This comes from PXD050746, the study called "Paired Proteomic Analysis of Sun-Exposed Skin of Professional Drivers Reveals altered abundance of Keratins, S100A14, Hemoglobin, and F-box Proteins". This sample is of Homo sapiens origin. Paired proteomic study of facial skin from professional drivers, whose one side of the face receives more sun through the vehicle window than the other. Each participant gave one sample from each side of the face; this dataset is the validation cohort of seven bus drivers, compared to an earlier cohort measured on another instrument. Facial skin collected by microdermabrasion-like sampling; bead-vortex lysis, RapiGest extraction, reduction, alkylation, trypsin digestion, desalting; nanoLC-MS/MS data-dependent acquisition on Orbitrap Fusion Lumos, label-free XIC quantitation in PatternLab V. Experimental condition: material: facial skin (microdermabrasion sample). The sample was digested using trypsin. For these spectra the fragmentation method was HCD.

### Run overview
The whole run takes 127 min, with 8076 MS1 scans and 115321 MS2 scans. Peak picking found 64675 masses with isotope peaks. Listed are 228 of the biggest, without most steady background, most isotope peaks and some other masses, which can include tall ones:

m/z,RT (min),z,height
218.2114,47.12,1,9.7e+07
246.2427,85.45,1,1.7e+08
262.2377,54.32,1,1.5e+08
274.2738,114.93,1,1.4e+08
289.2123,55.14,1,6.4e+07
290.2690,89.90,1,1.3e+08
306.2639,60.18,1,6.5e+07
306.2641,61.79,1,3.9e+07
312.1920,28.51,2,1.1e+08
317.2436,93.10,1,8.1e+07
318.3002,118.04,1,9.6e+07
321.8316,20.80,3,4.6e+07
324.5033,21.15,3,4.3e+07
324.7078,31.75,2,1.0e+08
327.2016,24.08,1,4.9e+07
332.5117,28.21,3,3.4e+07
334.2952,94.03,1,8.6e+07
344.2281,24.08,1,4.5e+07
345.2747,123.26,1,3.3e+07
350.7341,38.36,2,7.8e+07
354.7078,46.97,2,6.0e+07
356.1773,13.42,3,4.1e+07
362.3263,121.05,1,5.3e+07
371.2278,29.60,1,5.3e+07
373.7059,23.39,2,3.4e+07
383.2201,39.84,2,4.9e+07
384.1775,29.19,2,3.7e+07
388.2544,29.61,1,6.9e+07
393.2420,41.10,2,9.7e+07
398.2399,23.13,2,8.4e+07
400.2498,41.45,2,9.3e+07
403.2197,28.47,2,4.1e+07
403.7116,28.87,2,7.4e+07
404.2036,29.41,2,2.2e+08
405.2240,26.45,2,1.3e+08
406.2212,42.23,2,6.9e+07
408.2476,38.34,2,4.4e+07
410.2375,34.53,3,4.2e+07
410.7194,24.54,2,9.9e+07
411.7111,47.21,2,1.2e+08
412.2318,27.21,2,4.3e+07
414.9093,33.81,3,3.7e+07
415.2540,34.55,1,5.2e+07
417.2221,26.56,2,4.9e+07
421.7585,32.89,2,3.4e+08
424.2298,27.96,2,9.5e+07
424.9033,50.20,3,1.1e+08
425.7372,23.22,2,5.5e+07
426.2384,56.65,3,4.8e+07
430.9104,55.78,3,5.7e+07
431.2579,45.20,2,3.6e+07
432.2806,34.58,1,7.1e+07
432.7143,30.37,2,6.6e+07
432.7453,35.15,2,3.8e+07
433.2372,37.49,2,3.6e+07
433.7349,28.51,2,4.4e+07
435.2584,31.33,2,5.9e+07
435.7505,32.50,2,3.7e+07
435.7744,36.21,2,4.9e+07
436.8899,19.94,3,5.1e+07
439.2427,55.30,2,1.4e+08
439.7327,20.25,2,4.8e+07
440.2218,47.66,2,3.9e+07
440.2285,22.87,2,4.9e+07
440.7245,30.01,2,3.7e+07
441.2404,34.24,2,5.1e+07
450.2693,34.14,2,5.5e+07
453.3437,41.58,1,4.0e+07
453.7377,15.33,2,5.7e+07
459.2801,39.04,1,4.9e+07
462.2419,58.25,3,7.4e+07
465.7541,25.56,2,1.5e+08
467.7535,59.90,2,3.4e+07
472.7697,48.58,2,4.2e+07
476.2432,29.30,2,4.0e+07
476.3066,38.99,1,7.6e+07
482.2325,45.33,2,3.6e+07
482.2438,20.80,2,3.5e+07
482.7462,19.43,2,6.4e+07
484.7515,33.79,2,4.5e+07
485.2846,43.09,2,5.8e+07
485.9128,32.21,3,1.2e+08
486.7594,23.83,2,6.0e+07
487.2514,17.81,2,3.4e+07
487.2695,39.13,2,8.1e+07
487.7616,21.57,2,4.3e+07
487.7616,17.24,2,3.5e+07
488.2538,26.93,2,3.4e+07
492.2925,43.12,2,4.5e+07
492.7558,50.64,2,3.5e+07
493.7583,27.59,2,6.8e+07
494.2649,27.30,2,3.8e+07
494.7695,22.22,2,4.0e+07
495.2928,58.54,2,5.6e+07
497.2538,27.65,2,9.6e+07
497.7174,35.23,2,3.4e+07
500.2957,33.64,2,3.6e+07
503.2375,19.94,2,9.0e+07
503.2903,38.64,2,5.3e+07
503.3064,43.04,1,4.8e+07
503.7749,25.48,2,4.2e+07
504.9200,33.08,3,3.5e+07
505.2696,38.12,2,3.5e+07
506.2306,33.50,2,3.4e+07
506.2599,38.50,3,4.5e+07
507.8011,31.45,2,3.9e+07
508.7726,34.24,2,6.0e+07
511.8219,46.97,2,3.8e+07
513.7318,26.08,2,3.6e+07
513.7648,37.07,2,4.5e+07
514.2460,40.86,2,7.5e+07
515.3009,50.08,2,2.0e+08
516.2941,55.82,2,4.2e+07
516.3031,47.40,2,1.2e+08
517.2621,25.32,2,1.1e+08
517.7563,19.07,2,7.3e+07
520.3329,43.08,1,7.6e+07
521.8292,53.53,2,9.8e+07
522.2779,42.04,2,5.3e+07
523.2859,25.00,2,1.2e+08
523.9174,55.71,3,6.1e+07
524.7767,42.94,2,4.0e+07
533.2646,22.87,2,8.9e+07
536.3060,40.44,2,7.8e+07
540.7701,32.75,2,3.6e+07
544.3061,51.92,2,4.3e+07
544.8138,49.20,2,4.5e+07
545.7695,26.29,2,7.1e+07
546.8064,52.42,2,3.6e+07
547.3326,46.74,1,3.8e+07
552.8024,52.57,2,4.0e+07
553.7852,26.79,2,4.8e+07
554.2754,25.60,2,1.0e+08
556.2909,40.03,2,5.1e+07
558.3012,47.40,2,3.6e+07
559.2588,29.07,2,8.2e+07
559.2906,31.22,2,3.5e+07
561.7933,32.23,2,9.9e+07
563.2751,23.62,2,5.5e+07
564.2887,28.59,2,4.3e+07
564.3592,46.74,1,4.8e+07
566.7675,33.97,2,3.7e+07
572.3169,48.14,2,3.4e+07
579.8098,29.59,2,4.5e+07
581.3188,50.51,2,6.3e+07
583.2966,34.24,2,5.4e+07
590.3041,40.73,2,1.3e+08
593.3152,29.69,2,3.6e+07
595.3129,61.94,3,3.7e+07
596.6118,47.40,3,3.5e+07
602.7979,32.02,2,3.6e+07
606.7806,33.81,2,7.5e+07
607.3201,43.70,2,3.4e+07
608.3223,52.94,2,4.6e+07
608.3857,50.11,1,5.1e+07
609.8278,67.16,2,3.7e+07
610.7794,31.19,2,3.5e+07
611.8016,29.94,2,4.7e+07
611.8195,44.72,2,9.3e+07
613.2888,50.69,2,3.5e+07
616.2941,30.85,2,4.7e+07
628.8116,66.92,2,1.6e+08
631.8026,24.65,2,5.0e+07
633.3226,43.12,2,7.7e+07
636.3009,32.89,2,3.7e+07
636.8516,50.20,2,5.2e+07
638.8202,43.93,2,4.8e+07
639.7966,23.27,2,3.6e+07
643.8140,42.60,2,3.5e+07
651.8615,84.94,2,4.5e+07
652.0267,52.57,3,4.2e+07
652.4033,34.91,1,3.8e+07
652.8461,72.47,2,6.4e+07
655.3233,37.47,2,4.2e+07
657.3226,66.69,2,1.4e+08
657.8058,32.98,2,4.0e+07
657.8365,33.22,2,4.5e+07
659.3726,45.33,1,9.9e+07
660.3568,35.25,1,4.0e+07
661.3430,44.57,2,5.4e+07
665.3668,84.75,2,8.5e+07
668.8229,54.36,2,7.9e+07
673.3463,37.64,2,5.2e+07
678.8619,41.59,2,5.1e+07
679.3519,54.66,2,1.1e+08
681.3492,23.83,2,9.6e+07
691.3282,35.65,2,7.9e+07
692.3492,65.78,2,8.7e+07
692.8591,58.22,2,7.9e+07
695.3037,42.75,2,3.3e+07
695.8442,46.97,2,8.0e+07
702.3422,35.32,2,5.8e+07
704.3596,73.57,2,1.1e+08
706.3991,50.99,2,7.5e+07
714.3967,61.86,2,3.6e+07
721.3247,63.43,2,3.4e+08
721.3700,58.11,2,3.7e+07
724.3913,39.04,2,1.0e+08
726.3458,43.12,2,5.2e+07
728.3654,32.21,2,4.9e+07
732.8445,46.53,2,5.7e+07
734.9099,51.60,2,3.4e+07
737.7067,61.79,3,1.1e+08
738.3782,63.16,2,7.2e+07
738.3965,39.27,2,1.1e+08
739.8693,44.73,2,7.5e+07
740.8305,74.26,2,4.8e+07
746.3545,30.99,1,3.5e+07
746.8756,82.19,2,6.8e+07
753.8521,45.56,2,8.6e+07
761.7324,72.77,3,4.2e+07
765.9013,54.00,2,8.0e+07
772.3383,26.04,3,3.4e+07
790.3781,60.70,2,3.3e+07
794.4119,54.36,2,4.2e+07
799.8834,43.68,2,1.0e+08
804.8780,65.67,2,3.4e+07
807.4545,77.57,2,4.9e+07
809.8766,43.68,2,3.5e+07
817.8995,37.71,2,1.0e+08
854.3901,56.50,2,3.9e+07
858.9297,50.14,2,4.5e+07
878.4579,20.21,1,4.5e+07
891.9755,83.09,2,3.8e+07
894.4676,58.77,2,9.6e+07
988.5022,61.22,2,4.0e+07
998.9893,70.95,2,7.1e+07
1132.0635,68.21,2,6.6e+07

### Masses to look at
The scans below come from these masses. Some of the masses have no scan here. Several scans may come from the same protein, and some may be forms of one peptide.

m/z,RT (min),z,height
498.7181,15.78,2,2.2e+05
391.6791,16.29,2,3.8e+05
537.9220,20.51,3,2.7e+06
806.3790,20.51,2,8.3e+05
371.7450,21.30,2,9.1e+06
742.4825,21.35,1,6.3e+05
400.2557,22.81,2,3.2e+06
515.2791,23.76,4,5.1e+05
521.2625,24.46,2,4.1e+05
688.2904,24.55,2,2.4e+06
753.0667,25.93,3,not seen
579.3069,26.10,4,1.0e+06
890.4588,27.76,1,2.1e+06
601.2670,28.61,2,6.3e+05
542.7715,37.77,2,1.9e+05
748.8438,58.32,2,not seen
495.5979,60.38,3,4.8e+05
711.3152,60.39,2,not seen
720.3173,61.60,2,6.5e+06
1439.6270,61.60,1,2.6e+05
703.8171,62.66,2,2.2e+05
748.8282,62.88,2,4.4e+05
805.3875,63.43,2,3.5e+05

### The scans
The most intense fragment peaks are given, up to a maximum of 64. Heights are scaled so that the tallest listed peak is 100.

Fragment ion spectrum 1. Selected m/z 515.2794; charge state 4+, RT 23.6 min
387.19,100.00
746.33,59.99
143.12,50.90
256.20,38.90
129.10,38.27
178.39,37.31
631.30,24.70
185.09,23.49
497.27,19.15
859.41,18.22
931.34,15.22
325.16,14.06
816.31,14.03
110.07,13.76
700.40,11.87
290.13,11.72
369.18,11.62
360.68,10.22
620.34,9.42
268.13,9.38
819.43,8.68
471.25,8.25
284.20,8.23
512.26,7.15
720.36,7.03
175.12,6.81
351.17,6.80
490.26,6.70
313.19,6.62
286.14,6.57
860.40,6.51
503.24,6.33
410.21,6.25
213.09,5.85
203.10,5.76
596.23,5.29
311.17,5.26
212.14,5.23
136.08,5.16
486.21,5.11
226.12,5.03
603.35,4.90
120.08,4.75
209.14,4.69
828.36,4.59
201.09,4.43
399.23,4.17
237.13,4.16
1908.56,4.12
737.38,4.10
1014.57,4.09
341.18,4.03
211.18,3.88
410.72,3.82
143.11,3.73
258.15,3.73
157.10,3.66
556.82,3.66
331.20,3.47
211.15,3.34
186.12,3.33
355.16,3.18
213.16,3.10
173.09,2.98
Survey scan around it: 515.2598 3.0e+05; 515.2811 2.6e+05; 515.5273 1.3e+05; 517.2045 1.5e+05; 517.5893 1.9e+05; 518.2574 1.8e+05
Potential peptides:
- HVFQHAVPQEGKPITNQK (confidence 0.99)
Source protein: Bleomycin hydrolase (BLMH, Q13867)
Ions assigned:
129.10	y1-H2O
325.16	b5++
110.07	imm(H)
700.40	y6
360.68	b6++
620.34	y11++
819.43	b7
512.26	b4
720.36	b6
490.26	y4
410.21	b7++
603.35	y5
120.08	imm(F)
209.14	a2
237.13	b2
1014.57	y9
258.15	y2-NH3

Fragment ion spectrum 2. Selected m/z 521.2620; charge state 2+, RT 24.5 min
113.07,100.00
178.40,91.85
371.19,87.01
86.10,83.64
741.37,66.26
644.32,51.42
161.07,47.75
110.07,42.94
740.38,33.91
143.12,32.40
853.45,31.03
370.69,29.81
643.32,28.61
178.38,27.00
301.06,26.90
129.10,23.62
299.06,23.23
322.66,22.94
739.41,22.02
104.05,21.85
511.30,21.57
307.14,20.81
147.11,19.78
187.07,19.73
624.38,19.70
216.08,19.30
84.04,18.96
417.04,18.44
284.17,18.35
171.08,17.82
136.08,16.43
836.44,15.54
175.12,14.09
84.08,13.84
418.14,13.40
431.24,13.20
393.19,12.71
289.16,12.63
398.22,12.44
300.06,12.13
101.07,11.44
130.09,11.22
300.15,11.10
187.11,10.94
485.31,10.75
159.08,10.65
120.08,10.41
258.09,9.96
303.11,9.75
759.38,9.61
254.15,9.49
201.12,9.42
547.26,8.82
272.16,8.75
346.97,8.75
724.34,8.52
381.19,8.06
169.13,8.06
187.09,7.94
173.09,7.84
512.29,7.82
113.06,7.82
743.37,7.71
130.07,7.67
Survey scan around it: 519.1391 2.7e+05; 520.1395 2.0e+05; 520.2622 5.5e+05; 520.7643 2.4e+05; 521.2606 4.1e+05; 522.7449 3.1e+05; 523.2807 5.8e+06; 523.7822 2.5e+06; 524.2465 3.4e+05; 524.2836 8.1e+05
Potential peptides:
- (+57.02)-MNDILNHK (confidence 0.85)
Source protein: Bleomycin hydrolase (BLMH, Q13867)
Ions assigned:
86.10	imm(L/I)
161.07	a1
110.07	imm(H)
853.45	y7
129.10	y1-H2O
739.41	y6
104.05	imm(M)
511.30	y4
147.11	y1
624.38	y5
284.17	y2
84.08	imm(K-NH3)
418.14	b3
398.22	y3
130.09	y1-NH3
303.11	b2
381.19	y3-NH3

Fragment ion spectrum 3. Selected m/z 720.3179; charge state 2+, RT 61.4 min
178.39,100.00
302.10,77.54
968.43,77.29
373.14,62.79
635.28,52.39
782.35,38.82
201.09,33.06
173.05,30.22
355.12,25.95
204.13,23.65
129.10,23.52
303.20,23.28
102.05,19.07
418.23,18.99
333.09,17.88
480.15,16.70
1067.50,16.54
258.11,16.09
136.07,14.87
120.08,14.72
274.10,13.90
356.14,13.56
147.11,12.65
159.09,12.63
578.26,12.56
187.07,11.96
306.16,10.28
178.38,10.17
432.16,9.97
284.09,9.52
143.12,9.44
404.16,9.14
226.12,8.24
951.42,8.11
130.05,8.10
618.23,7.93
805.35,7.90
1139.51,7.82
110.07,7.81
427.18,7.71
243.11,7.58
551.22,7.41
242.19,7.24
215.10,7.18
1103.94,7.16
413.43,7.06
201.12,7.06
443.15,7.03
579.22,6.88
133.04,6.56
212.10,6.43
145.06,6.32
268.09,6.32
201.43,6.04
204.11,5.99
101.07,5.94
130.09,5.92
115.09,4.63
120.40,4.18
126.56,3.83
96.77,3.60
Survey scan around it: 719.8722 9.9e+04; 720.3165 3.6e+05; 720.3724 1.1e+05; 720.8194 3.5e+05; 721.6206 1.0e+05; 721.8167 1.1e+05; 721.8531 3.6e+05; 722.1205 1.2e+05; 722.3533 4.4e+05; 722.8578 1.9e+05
Potential peptides:
- DGEAVWFGC(+57.02)DVGK (confidence 0.99)
Source protein: Bleomycin hydrolase (BLMH, Q13867)
Ions assigned:
302.10	b3
968.43	y8
373.14	b4
635.28	y6
782.35	y7
201.09	internal EA
173.05	b2
355.12	b4-H2O
204.13	y2
129.10	y1-H2O
303.20	y3
102.05	imm(E)
418.23	y4
333.09	internal GC(+57.02)D
480.15	internal FGC(+57.02)D
1067.50	y9
258.11	internal GEA
120.08	imm(F)
274.10	a3
147.11	y1
159.09	imm(W)
578.26	y5
187.07	internal GE
432.16	internal GC(+57.02)DV
284.09	b3-H2O
805.35	b7
215.10	internal DV
133.04	imm(C(cam))
145.06	a2
130.09	y1-NH3

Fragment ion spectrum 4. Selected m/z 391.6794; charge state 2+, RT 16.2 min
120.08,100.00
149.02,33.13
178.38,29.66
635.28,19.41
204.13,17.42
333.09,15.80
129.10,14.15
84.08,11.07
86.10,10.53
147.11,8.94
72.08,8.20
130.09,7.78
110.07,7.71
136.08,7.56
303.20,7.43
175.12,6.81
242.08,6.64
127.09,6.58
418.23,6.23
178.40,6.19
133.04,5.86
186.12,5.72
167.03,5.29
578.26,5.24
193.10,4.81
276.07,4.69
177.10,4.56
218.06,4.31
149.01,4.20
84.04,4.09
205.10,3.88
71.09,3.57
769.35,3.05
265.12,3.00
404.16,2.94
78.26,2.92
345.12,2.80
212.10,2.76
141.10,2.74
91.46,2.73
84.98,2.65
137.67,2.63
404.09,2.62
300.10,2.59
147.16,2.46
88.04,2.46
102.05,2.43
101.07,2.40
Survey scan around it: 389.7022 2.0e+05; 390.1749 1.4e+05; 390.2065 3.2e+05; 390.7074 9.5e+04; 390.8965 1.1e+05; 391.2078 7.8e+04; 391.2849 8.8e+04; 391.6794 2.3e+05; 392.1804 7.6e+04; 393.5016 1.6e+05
Relative to scan 3, this peptide measures about 657.28 Da lighter. Recurring here: that scan's y1, y2, y3, y4, y5 and y6.
Potential peptides:
- FGC(+57.02)DVGK (confidence 0.99)
Source protein: Bleomycin hydrolase (BLMH, Q13867)
Ions assigned:
120.08	imm(F)
635.28	y6
204.13	y2
333.09	internal GC(+57.02)D
129.10	y1-H2O
84.08	imm(K-NH3)
147.11	y1
72.08	imm(V)
130.09	y1-NH3
303.20	y3
418.23	y4
133.04	imm(C(cam))
186.12	y2-H2O
578.26	y5
276.07	internal C(+57.02)D
177.10	a2
218.06	internal GC(+57.02)
205.10	b2
88.04	imm(D)

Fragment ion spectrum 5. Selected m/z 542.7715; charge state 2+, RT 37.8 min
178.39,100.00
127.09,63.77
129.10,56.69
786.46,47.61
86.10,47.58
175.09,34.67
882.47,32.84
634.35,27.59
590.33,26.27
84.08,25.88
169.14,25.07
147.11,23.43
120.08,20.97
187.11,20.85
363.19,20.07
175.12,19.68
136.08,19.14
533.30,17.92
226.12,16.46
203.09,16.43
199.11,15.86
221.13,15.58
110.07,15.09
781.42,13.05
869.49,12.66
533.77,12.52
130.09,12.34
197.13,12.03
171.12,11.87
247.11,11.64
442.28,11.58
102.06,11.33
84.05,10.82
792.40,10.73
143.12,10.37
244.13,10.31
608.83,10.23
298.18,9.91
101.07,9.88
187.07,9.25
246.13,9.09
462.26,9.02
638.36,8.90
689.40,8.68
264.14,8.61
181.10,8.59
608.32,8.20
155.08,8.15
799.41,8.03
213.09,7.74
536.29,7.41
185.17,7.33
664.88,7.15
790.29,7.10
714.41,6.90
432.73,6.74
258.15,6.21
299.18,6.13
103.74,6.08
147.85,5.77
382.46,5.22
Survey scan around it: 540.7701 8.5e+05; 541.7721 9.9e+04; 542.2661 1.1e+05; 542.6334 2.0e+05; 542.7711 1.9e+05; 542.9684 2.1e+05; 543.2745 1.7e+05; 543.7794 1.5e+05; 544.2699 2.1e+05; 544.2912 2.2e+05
Potential peptides:
- AMTFTAVSEK (confidence 0.99)
Source protein: Bleomycin hydrolase (BLMH, Q13867)
Ions assigned:
129.10	y1-H2O
175.09	a2
882.47	y8
634.35	y6
84.08	imm(K-NH3)
147.11	y1
120.08	imm(F)
363.19	y3
533.30	y5
203.09	b2
781.42	y7
533.77	precursor-H2O++
130.09	y1-NH3
102.06	imm(E)
84.05	imm(E-H2O)
462.26	y4
432.73	y8-H2O++
258.15	y2-H2O

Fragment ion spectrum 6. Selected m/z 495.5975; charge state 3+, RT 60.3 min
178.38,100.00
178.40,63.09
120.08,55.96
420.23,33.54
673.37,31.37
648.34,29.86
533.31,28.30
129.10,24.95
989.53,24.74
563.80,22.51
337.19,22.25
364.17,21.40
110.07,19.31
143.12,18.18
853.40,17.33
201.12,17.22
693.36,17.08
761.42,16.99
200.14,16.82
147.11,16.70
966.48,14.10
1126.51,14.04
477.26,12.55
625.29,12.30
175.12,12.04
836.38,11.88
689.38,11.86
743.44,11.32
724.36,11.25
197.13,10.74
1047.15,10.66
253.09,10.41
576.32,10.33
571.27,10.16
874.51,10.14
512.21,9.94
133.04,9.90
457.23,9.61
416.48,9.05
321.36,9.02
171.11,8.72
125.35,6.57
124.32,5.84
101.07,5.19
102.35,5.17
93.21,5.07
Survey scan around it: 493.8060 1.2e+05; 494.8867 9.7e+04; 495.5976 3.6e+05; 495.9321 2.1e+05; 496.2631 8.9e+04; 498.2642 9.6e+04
Potential peptides:
- VGTTHDLLDIC(+57.02)LK (confidence 0.99)
Source protein: Bleomycin hydrolase (BLMH, Q13867)
Ions assigned:
420.23	y3
648.34	y5
533.31	y4
129.10	a2
989.53	y8
563.80	y9++
110.07	imm(H)
693.36	y12++
761.42	y6
147.11	y1
724.36	b7
874.51	y7
133.04	imm(C(cam))
457.23	internal DLLD

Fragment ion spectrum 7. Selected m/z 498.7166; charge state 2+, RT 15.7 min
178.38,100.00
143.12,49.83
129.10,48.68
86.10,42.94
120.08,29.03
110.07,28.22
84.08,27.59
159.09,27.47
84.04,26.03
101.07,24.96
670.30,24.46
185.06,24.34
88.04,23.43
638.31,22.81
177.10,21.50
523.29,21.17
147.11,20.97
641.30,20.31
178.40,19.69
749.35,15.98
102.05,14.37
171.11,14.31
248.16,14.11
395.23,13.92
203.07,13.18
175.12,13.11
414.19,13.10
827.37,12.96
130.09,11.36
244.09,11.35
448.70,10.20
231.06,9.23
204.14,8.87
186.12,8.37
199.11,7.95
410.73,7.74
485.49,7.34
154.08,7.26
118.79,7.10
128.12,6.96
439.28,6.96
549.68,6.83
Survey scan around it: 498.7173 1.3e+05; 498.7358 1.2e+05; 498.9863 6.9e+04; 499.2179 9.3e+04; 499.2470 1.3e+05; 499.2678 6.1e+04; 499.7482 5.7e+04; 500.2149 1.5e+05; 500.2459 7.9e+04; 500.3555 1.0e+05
Potential peptides:
- DDQDGAFTK (confidence 0.99)
Source protein: Bleomycin hydrolase (BLMH, Q13867)
Ions assigned:
129.10	y1-H2O
120.08	imm(F)
84.08	imm(K-NH3)
84.04	imm(Q-NH3)
101.07	imm(Q)
88.04	a1
638.31	y6
523.29	y5
147.11	y1
749.35	y7-NH3
248.16	y2
395.23	y3
203.07	a2
130.09	y1-NH3
244.09	internal DGA
231.06	b2

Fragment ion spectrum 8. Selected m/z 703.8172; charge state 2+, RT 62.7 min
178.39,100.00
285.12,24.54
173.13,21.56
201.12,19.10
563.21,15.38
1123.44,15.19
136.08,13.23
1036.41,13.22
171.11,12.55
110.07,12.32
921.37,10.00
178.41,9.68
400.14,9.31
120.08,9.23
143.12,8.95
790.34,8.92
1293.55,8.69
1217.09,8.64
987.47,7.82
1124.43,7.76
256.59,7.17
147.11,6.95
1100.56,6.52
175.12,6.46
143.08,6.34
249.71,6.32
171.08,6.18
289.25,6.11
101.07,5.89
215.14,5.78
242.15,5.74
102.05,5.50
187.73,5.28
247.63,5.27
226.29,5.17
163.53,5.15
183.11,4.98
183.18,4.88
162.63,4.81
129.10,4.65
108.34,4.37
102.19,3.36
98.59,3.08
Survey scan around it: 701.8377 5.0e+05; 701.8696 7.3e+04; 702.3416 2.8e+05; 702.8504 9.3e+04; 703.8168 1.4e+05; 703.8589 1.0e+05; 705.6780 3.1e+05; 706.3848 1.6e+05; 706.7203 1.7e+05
Potential peptides:
- LGLSDMNLYDHE (confidence 0.99)
Source protein: Bleomycin hydrolase (BLMH, Q13867)
Ions assigned:
285.12	y2
563.21	y4
1123.44	y9
136.08	imm(Y)
1036.41	y8
171.11	b2
110.07	imm(H)
921.37	y7
400.14	y3
143.12	a2
790.34	y6
1293.55	y11
102.05	imm(E)

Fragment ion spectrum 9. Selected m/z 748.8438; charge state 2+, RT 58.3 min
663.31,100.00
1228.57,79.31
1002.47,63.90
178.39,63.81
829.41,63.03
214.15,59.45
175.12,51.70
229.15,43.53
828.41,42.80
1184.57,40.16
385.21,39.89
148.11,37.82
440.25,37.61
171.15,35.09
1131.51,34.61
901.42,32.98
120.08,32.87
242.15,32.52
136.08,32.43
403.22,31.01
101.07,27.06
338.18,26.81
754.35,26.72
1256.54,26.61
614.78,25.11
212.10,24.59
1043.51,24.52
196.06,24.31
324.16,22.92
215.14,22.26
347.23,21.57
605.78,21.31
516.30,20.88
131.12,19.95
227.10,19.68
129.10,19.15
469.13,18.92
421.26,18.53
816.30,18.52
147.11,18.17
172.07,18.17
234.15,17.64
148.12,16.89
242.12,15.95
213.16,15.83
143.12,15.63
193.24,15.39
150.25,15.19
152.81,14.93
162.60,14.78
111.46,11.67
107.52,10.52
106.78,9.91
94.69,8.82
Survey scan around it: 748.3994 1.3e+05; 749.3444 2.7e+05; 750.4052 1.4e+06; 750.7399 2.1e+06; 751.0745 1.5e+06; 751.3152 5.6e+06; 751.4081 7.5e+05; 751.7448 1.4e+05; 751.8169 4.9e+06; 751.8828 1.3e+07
Potential peptides:
- GNPPETFTWEYR (confidence 0.99)
Source protein: Bleomycin hydrolase (BLMH, Q13867)
Ions assigned:
663.31	y10++
1228.57	y9
1002.47	y7
175.12	y1
1131.51	y8
901.42	y6
120.08	imm(F)
136.08	imm(Y)
338.18	y2
754.35	y5
614.78	y9++
605.78	y9-H2O++
172.07	b2

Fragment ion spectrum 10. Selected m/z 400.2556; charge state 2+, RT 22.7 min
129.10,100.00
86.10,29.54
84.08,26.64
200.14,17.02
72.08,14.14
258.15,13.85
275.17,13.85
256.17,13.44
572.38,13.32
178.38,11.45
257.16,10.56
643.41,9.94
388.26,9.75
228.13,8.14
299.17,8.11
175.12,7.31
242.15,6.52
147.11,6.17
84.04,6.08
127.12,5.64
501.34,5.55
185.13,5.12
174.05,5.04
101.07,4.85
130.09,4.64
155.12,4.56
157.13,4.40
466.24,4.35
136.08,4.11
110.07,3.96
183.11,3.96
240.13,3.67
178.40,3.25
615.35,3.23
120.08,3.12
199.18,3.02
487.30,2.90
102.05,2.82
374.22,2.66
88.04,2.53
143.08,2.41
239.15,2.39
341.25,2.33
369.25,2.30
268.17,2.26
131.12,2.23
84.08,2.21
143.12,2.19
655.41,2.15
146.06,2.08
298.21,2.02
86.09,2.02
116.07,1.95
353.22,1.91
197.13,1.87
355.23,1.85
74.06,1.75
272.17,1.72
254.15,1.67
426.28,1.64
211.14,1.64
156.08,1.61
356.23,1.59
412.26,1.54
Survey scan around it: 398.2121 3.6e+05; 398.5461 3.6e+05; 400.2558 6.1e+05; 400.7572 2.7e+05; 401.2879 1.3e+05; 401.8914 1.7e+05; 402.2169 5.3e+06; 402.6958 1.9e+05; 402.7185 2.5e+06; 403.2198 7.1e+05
Potential peptides:
- (+57.02)-VAALIQK (confidence 0.90)
Source protein: Bleomycin hydrolase (BLMH, Q13867) (or a close relative)
Ions assigned:
129.10	a1
86.10	imm(L/I)
84.08	imm(K-NH3)
200.14	a2
72.08	imm(V)
258.15	y2-NH3
275.17	y2
256.17	internal AAL
572.38	y5
257.16	y2-H2O
643.41	y6
388.26	y3
228.13	b2
299.17	b3
242.15	internal IQ
147.11	y1
84.04	imm(Q-NH3)
501.34	y4
185.13	internal AL
101.07	imm(Q)
130.09	y1-NH3
157.13	internal AL-CO
143.08	internal AA
369.25	internal AALI
298.21	internal ALI
355.23	internal LIQ
412.26	b4

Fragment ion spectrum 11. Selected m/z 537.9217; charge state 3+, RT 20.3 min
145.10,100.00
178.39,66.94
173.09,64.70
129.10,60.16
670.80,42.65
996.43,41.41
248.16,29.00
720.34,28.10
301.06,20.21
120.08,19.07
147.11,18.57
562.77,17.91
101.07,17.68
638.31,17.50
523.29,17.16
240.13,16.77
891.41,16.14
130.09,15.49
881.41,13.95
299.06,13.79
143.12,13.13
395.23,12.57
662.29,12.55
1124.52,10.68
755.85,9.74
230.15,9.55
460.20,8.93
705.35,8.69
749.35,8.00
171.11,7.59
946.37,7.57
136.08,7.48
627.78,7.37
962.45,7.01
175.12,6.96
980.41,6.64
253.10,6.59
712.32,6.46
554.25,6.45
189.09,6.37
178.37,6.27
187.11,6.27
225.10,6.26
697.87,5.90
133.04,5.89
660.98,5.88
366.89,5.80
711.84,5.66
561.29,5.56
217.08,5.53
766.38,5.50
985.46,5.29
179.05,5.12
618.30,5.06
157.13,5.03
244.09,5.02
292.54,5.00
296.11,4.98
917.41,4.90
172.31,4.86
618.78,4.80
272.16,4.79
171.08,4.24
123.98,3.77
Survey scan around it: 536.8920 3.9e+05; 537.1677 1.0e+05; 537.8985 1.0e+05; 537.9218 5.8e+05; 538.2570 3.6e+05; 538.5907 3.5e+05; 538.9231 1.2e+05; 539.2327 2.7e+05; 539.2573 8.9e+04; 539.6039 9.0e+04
Compared with scan 7, this peptide measures about 615.32 Da heavier. Recurring here: scan 7's y1, y2, y3, y5 and y6.
Potential peptides:
- TAVSEKDDQDGAFTK (confidence 0.99)
Source protein: Bleomycin hydrolase (BLMH, Q13867)
Ions assigned:
145.10	a2
173.09	b2
129.10	y1-H2O
670.80	y12++
996.43	y9
248.16	y2
720.34	y13++
120.08	imm(F)
147.11	y1
562.77	y10++
101.07	imm(Q)
638.31	y6
523.29	y5
130.09	y1-NH3
881.41	y8
143.12	internal AV-CO
395.23	y3
662.29	y12-NH3++
1124.52	y10
755.85	y14++
230.15	y2-H2O
460.20	internal SEKD
749.35	y7-NH3
171.11	internal AV
554.25	y10-NH3++
189.09	internal SE-CO
187.11	internal VS
217.08	internal SE
766.38	y7
244.09	internal DQ
618.78	y11-NH3++
272.16	b3

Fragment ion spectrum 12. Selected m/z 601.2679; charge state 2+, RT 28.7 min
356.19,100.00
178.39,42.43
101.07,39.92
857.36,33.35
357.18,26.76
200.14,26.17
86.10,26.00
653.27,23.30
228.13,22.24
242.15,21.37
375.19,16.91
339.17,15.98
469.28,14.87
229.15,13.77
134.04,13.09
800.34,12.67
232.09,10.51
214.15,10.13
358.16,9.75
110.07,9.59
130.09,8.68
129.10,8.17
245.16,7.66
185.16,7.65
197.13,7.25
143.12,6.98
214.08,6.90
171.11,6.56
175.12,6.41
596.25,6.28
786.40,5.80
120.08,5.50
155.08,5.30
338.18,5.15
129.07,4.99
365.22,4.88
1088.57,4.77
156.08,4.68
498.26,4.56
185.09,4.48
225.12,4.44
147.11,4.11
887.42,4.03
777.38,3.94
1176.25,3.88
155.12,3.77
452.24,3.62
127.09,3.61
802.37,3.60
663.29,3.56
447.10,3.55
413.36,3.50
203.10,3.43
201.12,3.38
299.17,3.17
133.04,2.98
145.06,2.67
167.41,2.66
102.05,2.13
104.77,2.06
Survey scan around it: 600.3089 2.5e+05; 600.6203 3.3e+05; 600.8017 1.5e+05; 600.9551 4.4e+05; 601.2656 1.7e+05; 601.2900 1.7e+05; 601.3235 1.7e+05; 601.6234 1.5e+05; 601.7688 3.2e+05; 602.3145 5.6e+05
Potential peptides:
- SGSLGFGSSSC(+57.02)R (confidence 0.99)
Source protein: Keratin-associated protein 13-2 (KRTAP13-2, Q52LG2) (or a close relative)
Ions assigned:
857.36	y8
86.10	imm(L/I)
653.27	y6
800.34	y7
232.09	b3
214.08	b3-H2O
175.12	y1
596.25	y5
120.08	imm(F)
133.04	imm(C(cam))
145.06	b2

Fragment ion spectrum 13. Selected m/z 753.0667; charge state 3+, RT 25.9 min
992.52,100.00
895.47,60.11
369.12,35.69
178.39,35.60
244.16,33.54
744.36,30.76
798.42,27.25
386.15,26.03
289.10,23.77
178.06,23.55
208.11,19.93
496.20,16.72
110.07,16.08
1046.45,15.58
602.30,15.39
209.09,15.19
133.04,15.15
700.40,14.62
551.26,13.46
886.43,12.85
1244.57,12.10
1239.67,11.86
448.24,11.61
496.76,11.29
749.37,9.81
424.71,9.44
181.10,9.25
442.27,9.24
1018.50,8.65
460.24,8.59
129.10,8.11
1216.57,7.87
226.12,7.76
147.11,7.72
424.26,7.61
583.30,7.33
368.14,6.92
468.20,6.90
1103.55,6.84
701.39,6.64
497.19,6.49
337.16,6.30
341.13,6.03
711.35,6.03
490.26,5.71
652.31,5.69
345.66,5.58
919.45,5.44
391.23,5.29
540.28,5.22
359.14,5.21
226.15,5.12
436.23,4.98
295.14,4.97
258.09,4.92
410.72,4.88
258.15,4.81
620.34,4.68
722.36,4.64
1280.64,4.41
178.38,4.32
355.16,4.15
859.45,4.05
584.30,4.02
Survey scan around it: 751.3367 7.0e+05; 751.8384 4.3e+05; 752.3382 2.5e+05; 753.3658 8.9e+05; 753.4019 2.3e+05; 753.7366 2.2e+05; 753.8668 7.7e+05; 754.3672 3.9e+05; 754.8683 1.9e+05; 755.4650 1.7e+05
Relative to scan 1, the neutral mass is about 199.09 Da heavier. The peaks in common include that scan's y4, y6 and y11++. Shifted by that mass, divided by the ion's charge: scan 1's b2 to 436.23 (b4 here), b4 to 711.35 (b6 here), b5++ to 424.71 (b7++ here), b6 to 919.45 (b8 here), b6++ to 460.24 (b8++ here).
Potential peptides:
- AQHVFQHAVPQEGKPITNQK (confidence 0.90)
Source protein: Bleomycin hydrolase (BLMH, Q13867)
Ions assigned:
110.07	imm(H)
700.40	y6
1239.67	y11
424.71	b7++
1018.50	b9
460.24	b8++
129.10	y1-H2O
147.11	y1
583.30	b5
337.16	b3
711.35	b6
490.26	y4
919.45	b8
436.23	b4
258.15	y2-NH3
620.34	y11++
Looks chimeric with: QPC(+57.02)QPPPVC(+57.02)PTPK (2+), giving b2 226.12, y2 244.16, b3 386.15, y4 442.27, y5 602.30, y7 798.42, y8 895.47, y9 992.52

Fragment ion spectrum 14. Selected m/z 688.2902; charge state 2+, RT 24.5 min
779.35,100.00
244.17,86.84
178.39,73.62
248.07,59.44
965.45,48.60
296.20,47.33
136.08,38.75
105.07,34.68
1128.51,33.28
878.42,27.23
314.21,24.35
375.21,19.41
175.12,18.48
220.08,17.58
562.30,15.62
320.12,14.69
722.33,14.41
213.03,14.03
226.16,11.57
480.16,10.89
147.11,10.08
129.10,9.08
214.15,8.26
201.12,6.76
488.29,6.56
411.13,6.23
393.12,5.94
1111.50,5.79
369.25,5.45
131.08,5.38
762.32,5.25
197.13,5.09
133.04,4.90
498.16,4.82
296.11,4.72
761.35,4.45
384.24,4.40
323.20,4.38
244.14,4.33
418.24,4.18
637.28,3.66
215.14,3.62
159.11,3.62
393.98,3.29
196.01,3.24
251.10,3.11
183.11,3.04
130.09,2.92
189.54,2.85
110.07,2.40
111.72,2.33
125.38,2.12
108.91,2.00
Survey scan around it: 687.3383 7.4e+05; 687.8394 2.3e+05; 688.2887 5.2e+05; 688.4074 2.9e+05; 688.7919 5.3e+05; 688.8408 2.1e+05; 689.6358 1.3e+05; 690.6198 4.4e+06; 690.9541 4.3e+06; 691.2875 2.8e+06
Potential peptides:
- SC(+57.02)YSVGC(+57.02)GSSGVR (confidence 0.99)
Source protein: Keratin-associated protein 13-2 (KRTAP13-2, Q52LG2) (or a close relative)
Ions assigned:
779.35	y8
248.07	b2
965.45	y10
136.08	imm(Y)
1128.51	y11
878.42	y9
175.12	y1
220.08	a2
562.30	y6
722.33	y7
480.16	b4-H2O
411.13	b3
393.12	b3-H2O
762.32	y8-NH3
133.04	imm(C(cam))
498.16	b4
418.24	y4
251.10	internal YS

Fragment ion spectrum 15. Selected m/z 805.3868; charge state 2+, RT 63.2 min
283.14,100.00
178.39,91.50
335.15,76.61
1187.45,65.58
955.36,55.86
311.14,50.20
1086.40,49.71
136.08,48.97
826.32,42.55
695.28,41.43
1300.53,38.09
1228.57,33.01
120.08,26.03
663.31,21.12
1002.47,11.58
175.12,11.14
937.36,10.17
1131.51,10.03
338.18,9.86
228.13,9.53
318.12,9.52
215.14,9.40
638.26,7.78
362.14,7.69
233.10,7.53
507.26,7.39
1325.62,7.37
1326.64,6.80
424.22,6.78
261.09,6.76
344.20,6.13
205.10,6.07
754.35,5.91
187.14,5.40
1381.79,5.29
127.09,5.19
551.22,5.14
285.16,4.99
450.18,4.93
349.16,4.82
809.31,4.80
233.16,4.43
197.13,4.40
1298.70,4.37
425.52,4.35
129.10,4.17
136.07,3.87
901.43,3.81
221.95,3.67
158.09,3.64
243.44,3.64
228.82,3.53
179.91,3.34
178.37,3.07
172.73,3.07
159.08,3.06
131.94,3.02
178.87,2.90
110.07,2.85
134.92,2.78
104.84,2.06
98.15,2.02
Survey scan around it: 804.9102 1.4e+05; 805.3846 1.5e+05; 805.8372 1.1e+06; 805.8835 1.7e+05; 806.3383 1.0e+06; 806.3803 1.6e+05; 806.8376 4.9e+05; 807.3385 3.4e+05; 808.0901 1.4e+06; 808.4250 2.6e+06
Against scan 9, this peptide measures about 113.09 Da heavier. Shared peaks include scan 9's y1, y2, y5, y6, y7, y8, y9 and y10++. Moved by the same mass: scan 9's b2 to 285.16 (b3 here).
Potential peptides:
- LGNPPETFTWEYR (confidence 0.99)
Source protein: Bleomycin hydrolase (BLMH, Q13867)
Ions assigned:
136.08	imm(Y)
1228.57	y9
120.08	imm(F)
663.31	y10++
1002.47	y7
175.12	y1
1131.51	y8
338.18	y2
1325.62	y10
754.35	y5
285.16	b3
901.43	y6
158.09	y1-NH3

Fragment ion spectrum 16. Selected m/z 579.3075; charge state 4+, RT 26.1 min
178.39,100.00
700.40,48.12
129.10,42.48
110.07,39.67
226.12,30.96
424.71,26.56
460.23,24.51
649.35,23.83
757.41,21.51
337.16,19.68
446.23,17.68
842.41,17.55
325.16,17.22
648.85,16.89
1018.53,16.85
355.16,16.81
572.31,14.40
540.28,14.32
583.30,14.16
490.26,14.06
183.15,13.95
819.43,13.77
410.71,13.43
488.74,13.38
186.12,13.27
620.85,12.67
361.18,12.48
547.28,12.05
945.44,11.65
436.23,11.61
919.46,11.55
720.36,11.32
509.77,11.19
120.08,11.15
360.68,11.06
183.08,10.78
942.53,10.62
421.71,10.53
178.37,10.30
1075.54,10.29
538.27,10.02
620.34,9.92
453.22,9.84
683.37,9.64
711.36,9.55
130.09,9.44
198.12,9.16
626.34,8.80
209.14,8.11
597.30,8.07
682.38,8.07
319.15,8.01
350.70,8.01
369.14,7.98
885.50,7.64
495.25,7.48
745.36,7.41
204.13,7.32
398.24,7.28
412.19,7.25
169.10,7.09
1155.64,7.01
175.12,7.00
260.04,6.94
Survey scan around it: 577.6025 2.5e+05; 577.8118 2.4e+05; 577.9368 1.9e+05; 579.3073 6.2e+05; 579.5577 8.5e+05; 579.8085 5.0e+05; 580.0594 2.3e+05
Potential peptides:
- AQHVFQHAVPQEGK(+57.02)PITNQK (confidence 0.45)
- AQHVFQHAVPQE(+57.02)GKPITNQK (confidence 0.25)
Too few site-determining ions to place the modification firmly.
Source protein: Bleomycin hydrolase (BLMH, Q13867), if the peptide is right
Ions assigned (first sequence):
700.40	y6
129.10	y1-H2O
110.07	imm(H)
424.71	b7++
460.23	b8++
649.35	y11++ isotope
337.16	b3
648.85	y11++
1018.53	b9
355.16	internal PQE
583.30	b5
490.26	y4
436.23	b4
919.46	b8
509.77	b9++
120.08	imm(F)
183.08	b2-NH3
942.53	y8
1075.54	b19-H2O++
683.37	y6-NH3
711.36	b6
130.09	y1-NH3
597.30	internal PQEGK(+57.02)
682.38	y6-H2O
319.15	b3-H2O
350.70	y6++
412.19	internal PQEG

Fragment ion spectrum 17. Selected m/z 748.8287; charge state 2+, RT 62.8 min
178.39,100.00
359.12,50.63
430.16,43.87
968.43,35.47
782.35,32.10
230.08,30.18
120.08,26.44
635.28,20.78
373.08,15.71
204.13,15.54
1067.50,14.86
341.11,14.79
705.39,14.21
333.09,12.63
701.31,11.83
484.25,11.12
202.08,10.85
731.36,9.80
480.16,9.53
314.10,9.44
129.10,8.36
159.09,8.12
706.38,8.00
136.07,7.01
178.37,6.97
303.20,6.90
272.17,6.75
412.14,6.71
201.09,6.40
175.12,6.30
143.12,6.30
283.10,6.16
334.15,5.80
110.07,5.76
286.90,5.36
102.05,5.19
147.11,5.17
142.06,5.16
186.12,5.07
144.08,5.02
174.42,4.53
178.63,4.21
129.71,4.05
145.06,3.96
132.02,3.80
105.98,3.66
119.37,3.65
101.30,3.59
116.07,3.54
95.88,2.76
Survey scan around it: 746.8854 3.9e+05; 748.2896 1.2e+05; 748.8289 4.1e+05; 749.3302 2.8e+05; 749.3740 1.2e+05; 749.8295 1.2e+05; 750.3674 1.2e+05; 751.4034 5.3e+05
Relative to scan 3, the neutral mass is about 57.02 Da heavier. Shared peaks include that scan's y1, y2, y3, y6, y7, y8 and y9. Moved by the same mass: that scan's b2 to 230.08, b3 to 359.12, b4 to 430.16.
Potential peptides:
- (+57.02)-DGEAVWFGC(+57.02)DVGK (confidence 0.55)
- D(+57.02)GEAVWFGC(+57.02)DVGK (confidence 0.15)
Too few site-determining ions to place the modification firmly.
Source protein: Bleomycin hydrolase (BLMH, Q13867), if the peptide is right
Ions assigned (first sequence):
359.12	b3
430.16	b4
968.43	y8
782.35	y7
230.08	b2
120.08	imm(F)
635.28	y6
204.13	y2
1067.50	y9
341.11	b3-H2O
333.09	internal GC(+57.02)D
202.08	a2
480.16	internal FGC(+57.02)D
129.10	y1-H2O
159.09	imm(W)
303.20	y3
412.14	b4-H2O
201.09	internal EA
334.15	internal WF
102.05	imm(E)
147.11	y1
186.12	y2-H2O
145.06	a1

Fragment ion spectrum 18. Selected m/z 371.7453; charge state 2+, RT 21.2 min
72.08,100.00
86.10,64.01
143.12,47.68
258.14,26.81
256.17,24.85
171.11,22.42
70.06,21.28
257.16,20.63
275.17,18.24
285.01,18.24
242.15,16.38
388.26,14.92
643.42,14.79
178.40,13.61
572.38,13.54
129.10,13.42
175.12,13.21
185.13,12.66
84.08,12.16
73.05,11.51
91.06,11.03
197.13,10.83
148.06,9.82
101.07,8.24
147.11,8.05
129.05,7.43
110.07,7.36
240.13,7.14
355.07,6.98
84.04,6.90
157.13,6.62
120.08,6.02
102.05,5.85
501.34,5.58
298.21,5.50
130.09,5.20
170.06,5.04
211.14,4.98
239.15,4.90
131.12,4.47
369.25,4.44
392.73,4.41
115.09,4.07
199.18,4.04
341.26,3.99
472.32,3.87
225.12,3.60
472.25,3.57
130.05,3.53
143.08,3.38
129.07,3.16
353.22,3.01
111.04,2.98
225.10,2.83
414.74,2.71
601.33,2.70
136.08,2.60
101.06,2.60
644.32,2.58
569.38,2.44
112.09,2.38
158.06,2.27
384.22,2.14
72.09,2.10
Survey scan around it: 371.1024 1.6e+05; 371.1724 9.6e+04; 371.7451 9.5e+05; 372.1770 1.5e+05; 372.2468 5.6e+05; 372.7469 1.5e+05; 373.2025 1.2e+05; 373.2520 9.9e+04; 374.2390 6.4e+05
Relative to scan 10, this peptide measures about 57.02 Da lighter. The peaks in common include that scan's y1, y2, y3, y4, y5 and y6. Moved by the same mass: scan 10's b2 to 171.11, b3 to 242.15.
Potential peptides:
- VAALIQK (confidence 0.99)
Source protein: Bleomycin hydrolase (BLMH, Q13867) (or a close relative)
Ions assigned:
72.08	imm(V)
86.10	imm(L/I)
143.12	a2
258.14	y2-NH3
256.17	internal AAL
171.11	b2
257.16	y2-H2O
275.17	y2
242.15	b3
388.26	y3
643.42	y6
572.38	y5
129.10	y1-H2O
185.13	internal AL
84.08	imm(K-NH3)
101.07	imm(Q)
147.11	y1
84.04	imm(Q-NH3)
157.13	internal AL-CO
501.34	y4
298.21	internal ALI
130.09	y1-NH3
369.25	internal AALI
115.09	internal AA-CO
143.08	internal AA

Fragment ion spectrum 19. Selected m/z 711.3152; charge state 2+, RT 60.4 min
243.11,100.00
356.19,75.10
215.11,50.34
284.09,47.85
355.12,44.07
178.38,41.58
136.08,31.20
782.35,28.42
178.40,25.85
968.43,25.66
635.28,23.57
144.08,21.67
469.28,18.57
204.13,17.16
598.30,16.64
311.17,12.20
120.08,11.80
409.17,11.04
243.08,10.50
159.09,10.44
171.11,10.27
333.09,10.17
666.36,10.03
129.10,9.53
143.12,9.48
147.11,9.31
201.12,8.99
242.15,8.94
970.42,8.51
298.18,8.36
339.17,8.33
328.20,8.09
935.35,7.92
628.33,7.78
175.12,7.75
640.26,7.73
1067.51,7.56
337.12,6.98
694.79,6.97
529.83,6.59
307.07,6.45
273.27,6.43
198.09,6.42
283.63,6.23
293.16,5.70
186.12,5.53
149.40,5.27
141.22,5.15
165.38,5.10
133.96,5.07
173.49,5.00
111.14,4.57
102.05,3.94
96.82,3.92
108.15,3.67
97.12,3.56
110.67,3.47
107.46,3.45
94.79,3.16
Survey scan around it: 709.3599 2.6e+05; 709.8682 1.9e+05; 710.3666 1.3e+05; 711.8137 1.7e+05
Compared with scan 3, this peptide measures about 18.01 Da lighter. Recurring here: that scan's y1, y2, y6, y7 and y8. Shifted by that mass: scan 3's b3 to 284.09, b4 to 355.12.
Potential peptides:
- D(-18.01)GEAVWFGC(+57.02)DVGK (confidence 0.75)
- DGE(-18.01)AVWFGC(+57.02)DVGK (confidence 0.15)
Too few site-determining ions to place the modification firmly.
Source protein: Bleomycin hydrolase (BLMH, Q13867)
Ions assigned (first sequence):
284.09	b3
355.12	b4
782.35	y7
968.43	y8
635.28	y6
204.13	y2
120.08	imm(F)
159.09	imm(W)
333.09	internal GC(+57.02)D
129.10	y1-H2O
147.11	y1
337.12	b4-H2O
186.12	y2-H2O
102.05	imm(E)

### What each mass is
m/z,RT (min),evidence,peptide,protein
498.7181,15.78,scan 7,DDQDGAFTK,BLMH
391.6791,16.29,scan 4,FGC(+57.02)DVGK,BLMH
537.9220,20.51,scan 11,TAVSEKDDQDGAFTK,BLMH
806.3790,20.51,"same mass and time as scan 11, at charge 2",TAVSEKDDQDGAFTK,BLMH
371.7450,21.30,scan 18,VAALIQK,BLMH (or a close relative)
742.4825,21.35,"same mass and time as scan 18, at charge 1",VAALIQK,BLMH (or a close relative)
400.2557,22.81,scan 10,(+57.02)-VAALIQK,BLMH (or a close relative)
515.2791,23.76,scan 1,HVFQHAVPQEGKPITNQK,BLMH
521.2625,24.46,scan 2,(+57.02)-MNDILNHK,BLMH
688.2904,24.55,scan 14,SC(+57.02)YSVGC(+57.02)GSSGVR,KRTAP13-2 (or a close relative)
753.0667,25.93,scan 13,AQHVFQHAVPQEGKPITNQK,BLMH
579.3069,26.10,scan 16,AQHVFQHAVPQEGK(+57.02)PITNQK (only a guess),"BLMH, if the peptide is right"
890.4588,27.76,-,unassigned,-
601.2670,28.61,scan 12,SGSLGFGSSSC(+57.02)R,KRTAP13-2 (or a close relative)
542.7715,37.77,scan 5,AMTFTAVSEK,BLMH
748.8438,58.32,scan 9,GNPPETFTWEYR,BLMH
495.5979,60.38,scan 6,VGTTHDLLDIC(+57.02)LK,BLMH
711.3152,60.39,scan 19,D(-18.01)GEAVWFGC(+57.02)DVGK (site uncertain),BLMH
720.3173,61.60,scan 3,DGEAVWFGC(+57.02)DVGK,BLMH
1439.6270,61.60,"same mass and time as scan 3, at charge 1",DGEAVWFGC(+57.02)DVGK,BLMH
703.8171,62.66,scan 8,LGLSDMNLYDHE,BLMH
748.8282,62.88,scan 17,(+57.02)-DGEAVWFGC(+57.02)DVGK (uncertain),"BLMH, if the peptide is right"
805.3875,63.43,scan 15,LGNPPETFTWEYR,BLMH

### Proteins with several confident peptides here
- Scans 1, 2, 3, 4, 5, 6, 7, 8, 9, 10, 11, 13, 15, 18 and 19: 13 peptides of Bleomycin hydrolase (BLMH, Q13867). These scans cover residues 11-17, 30-42, 49-68, 177-184, 224-236, 318-330, 336-347 and 373-391 of its 455 residues. 1 of the peptides could also come from a close relative. Scans 16 and 17 may belong here too.
- Scans 12 and 14: 2 peptides of Keratin-associated protein 13-2 (KRTAP13-2, Q52LG2). These scans cover residues 97-108 and 116-128 of its 175 residues. 1 of the peptides could also come from a close relative.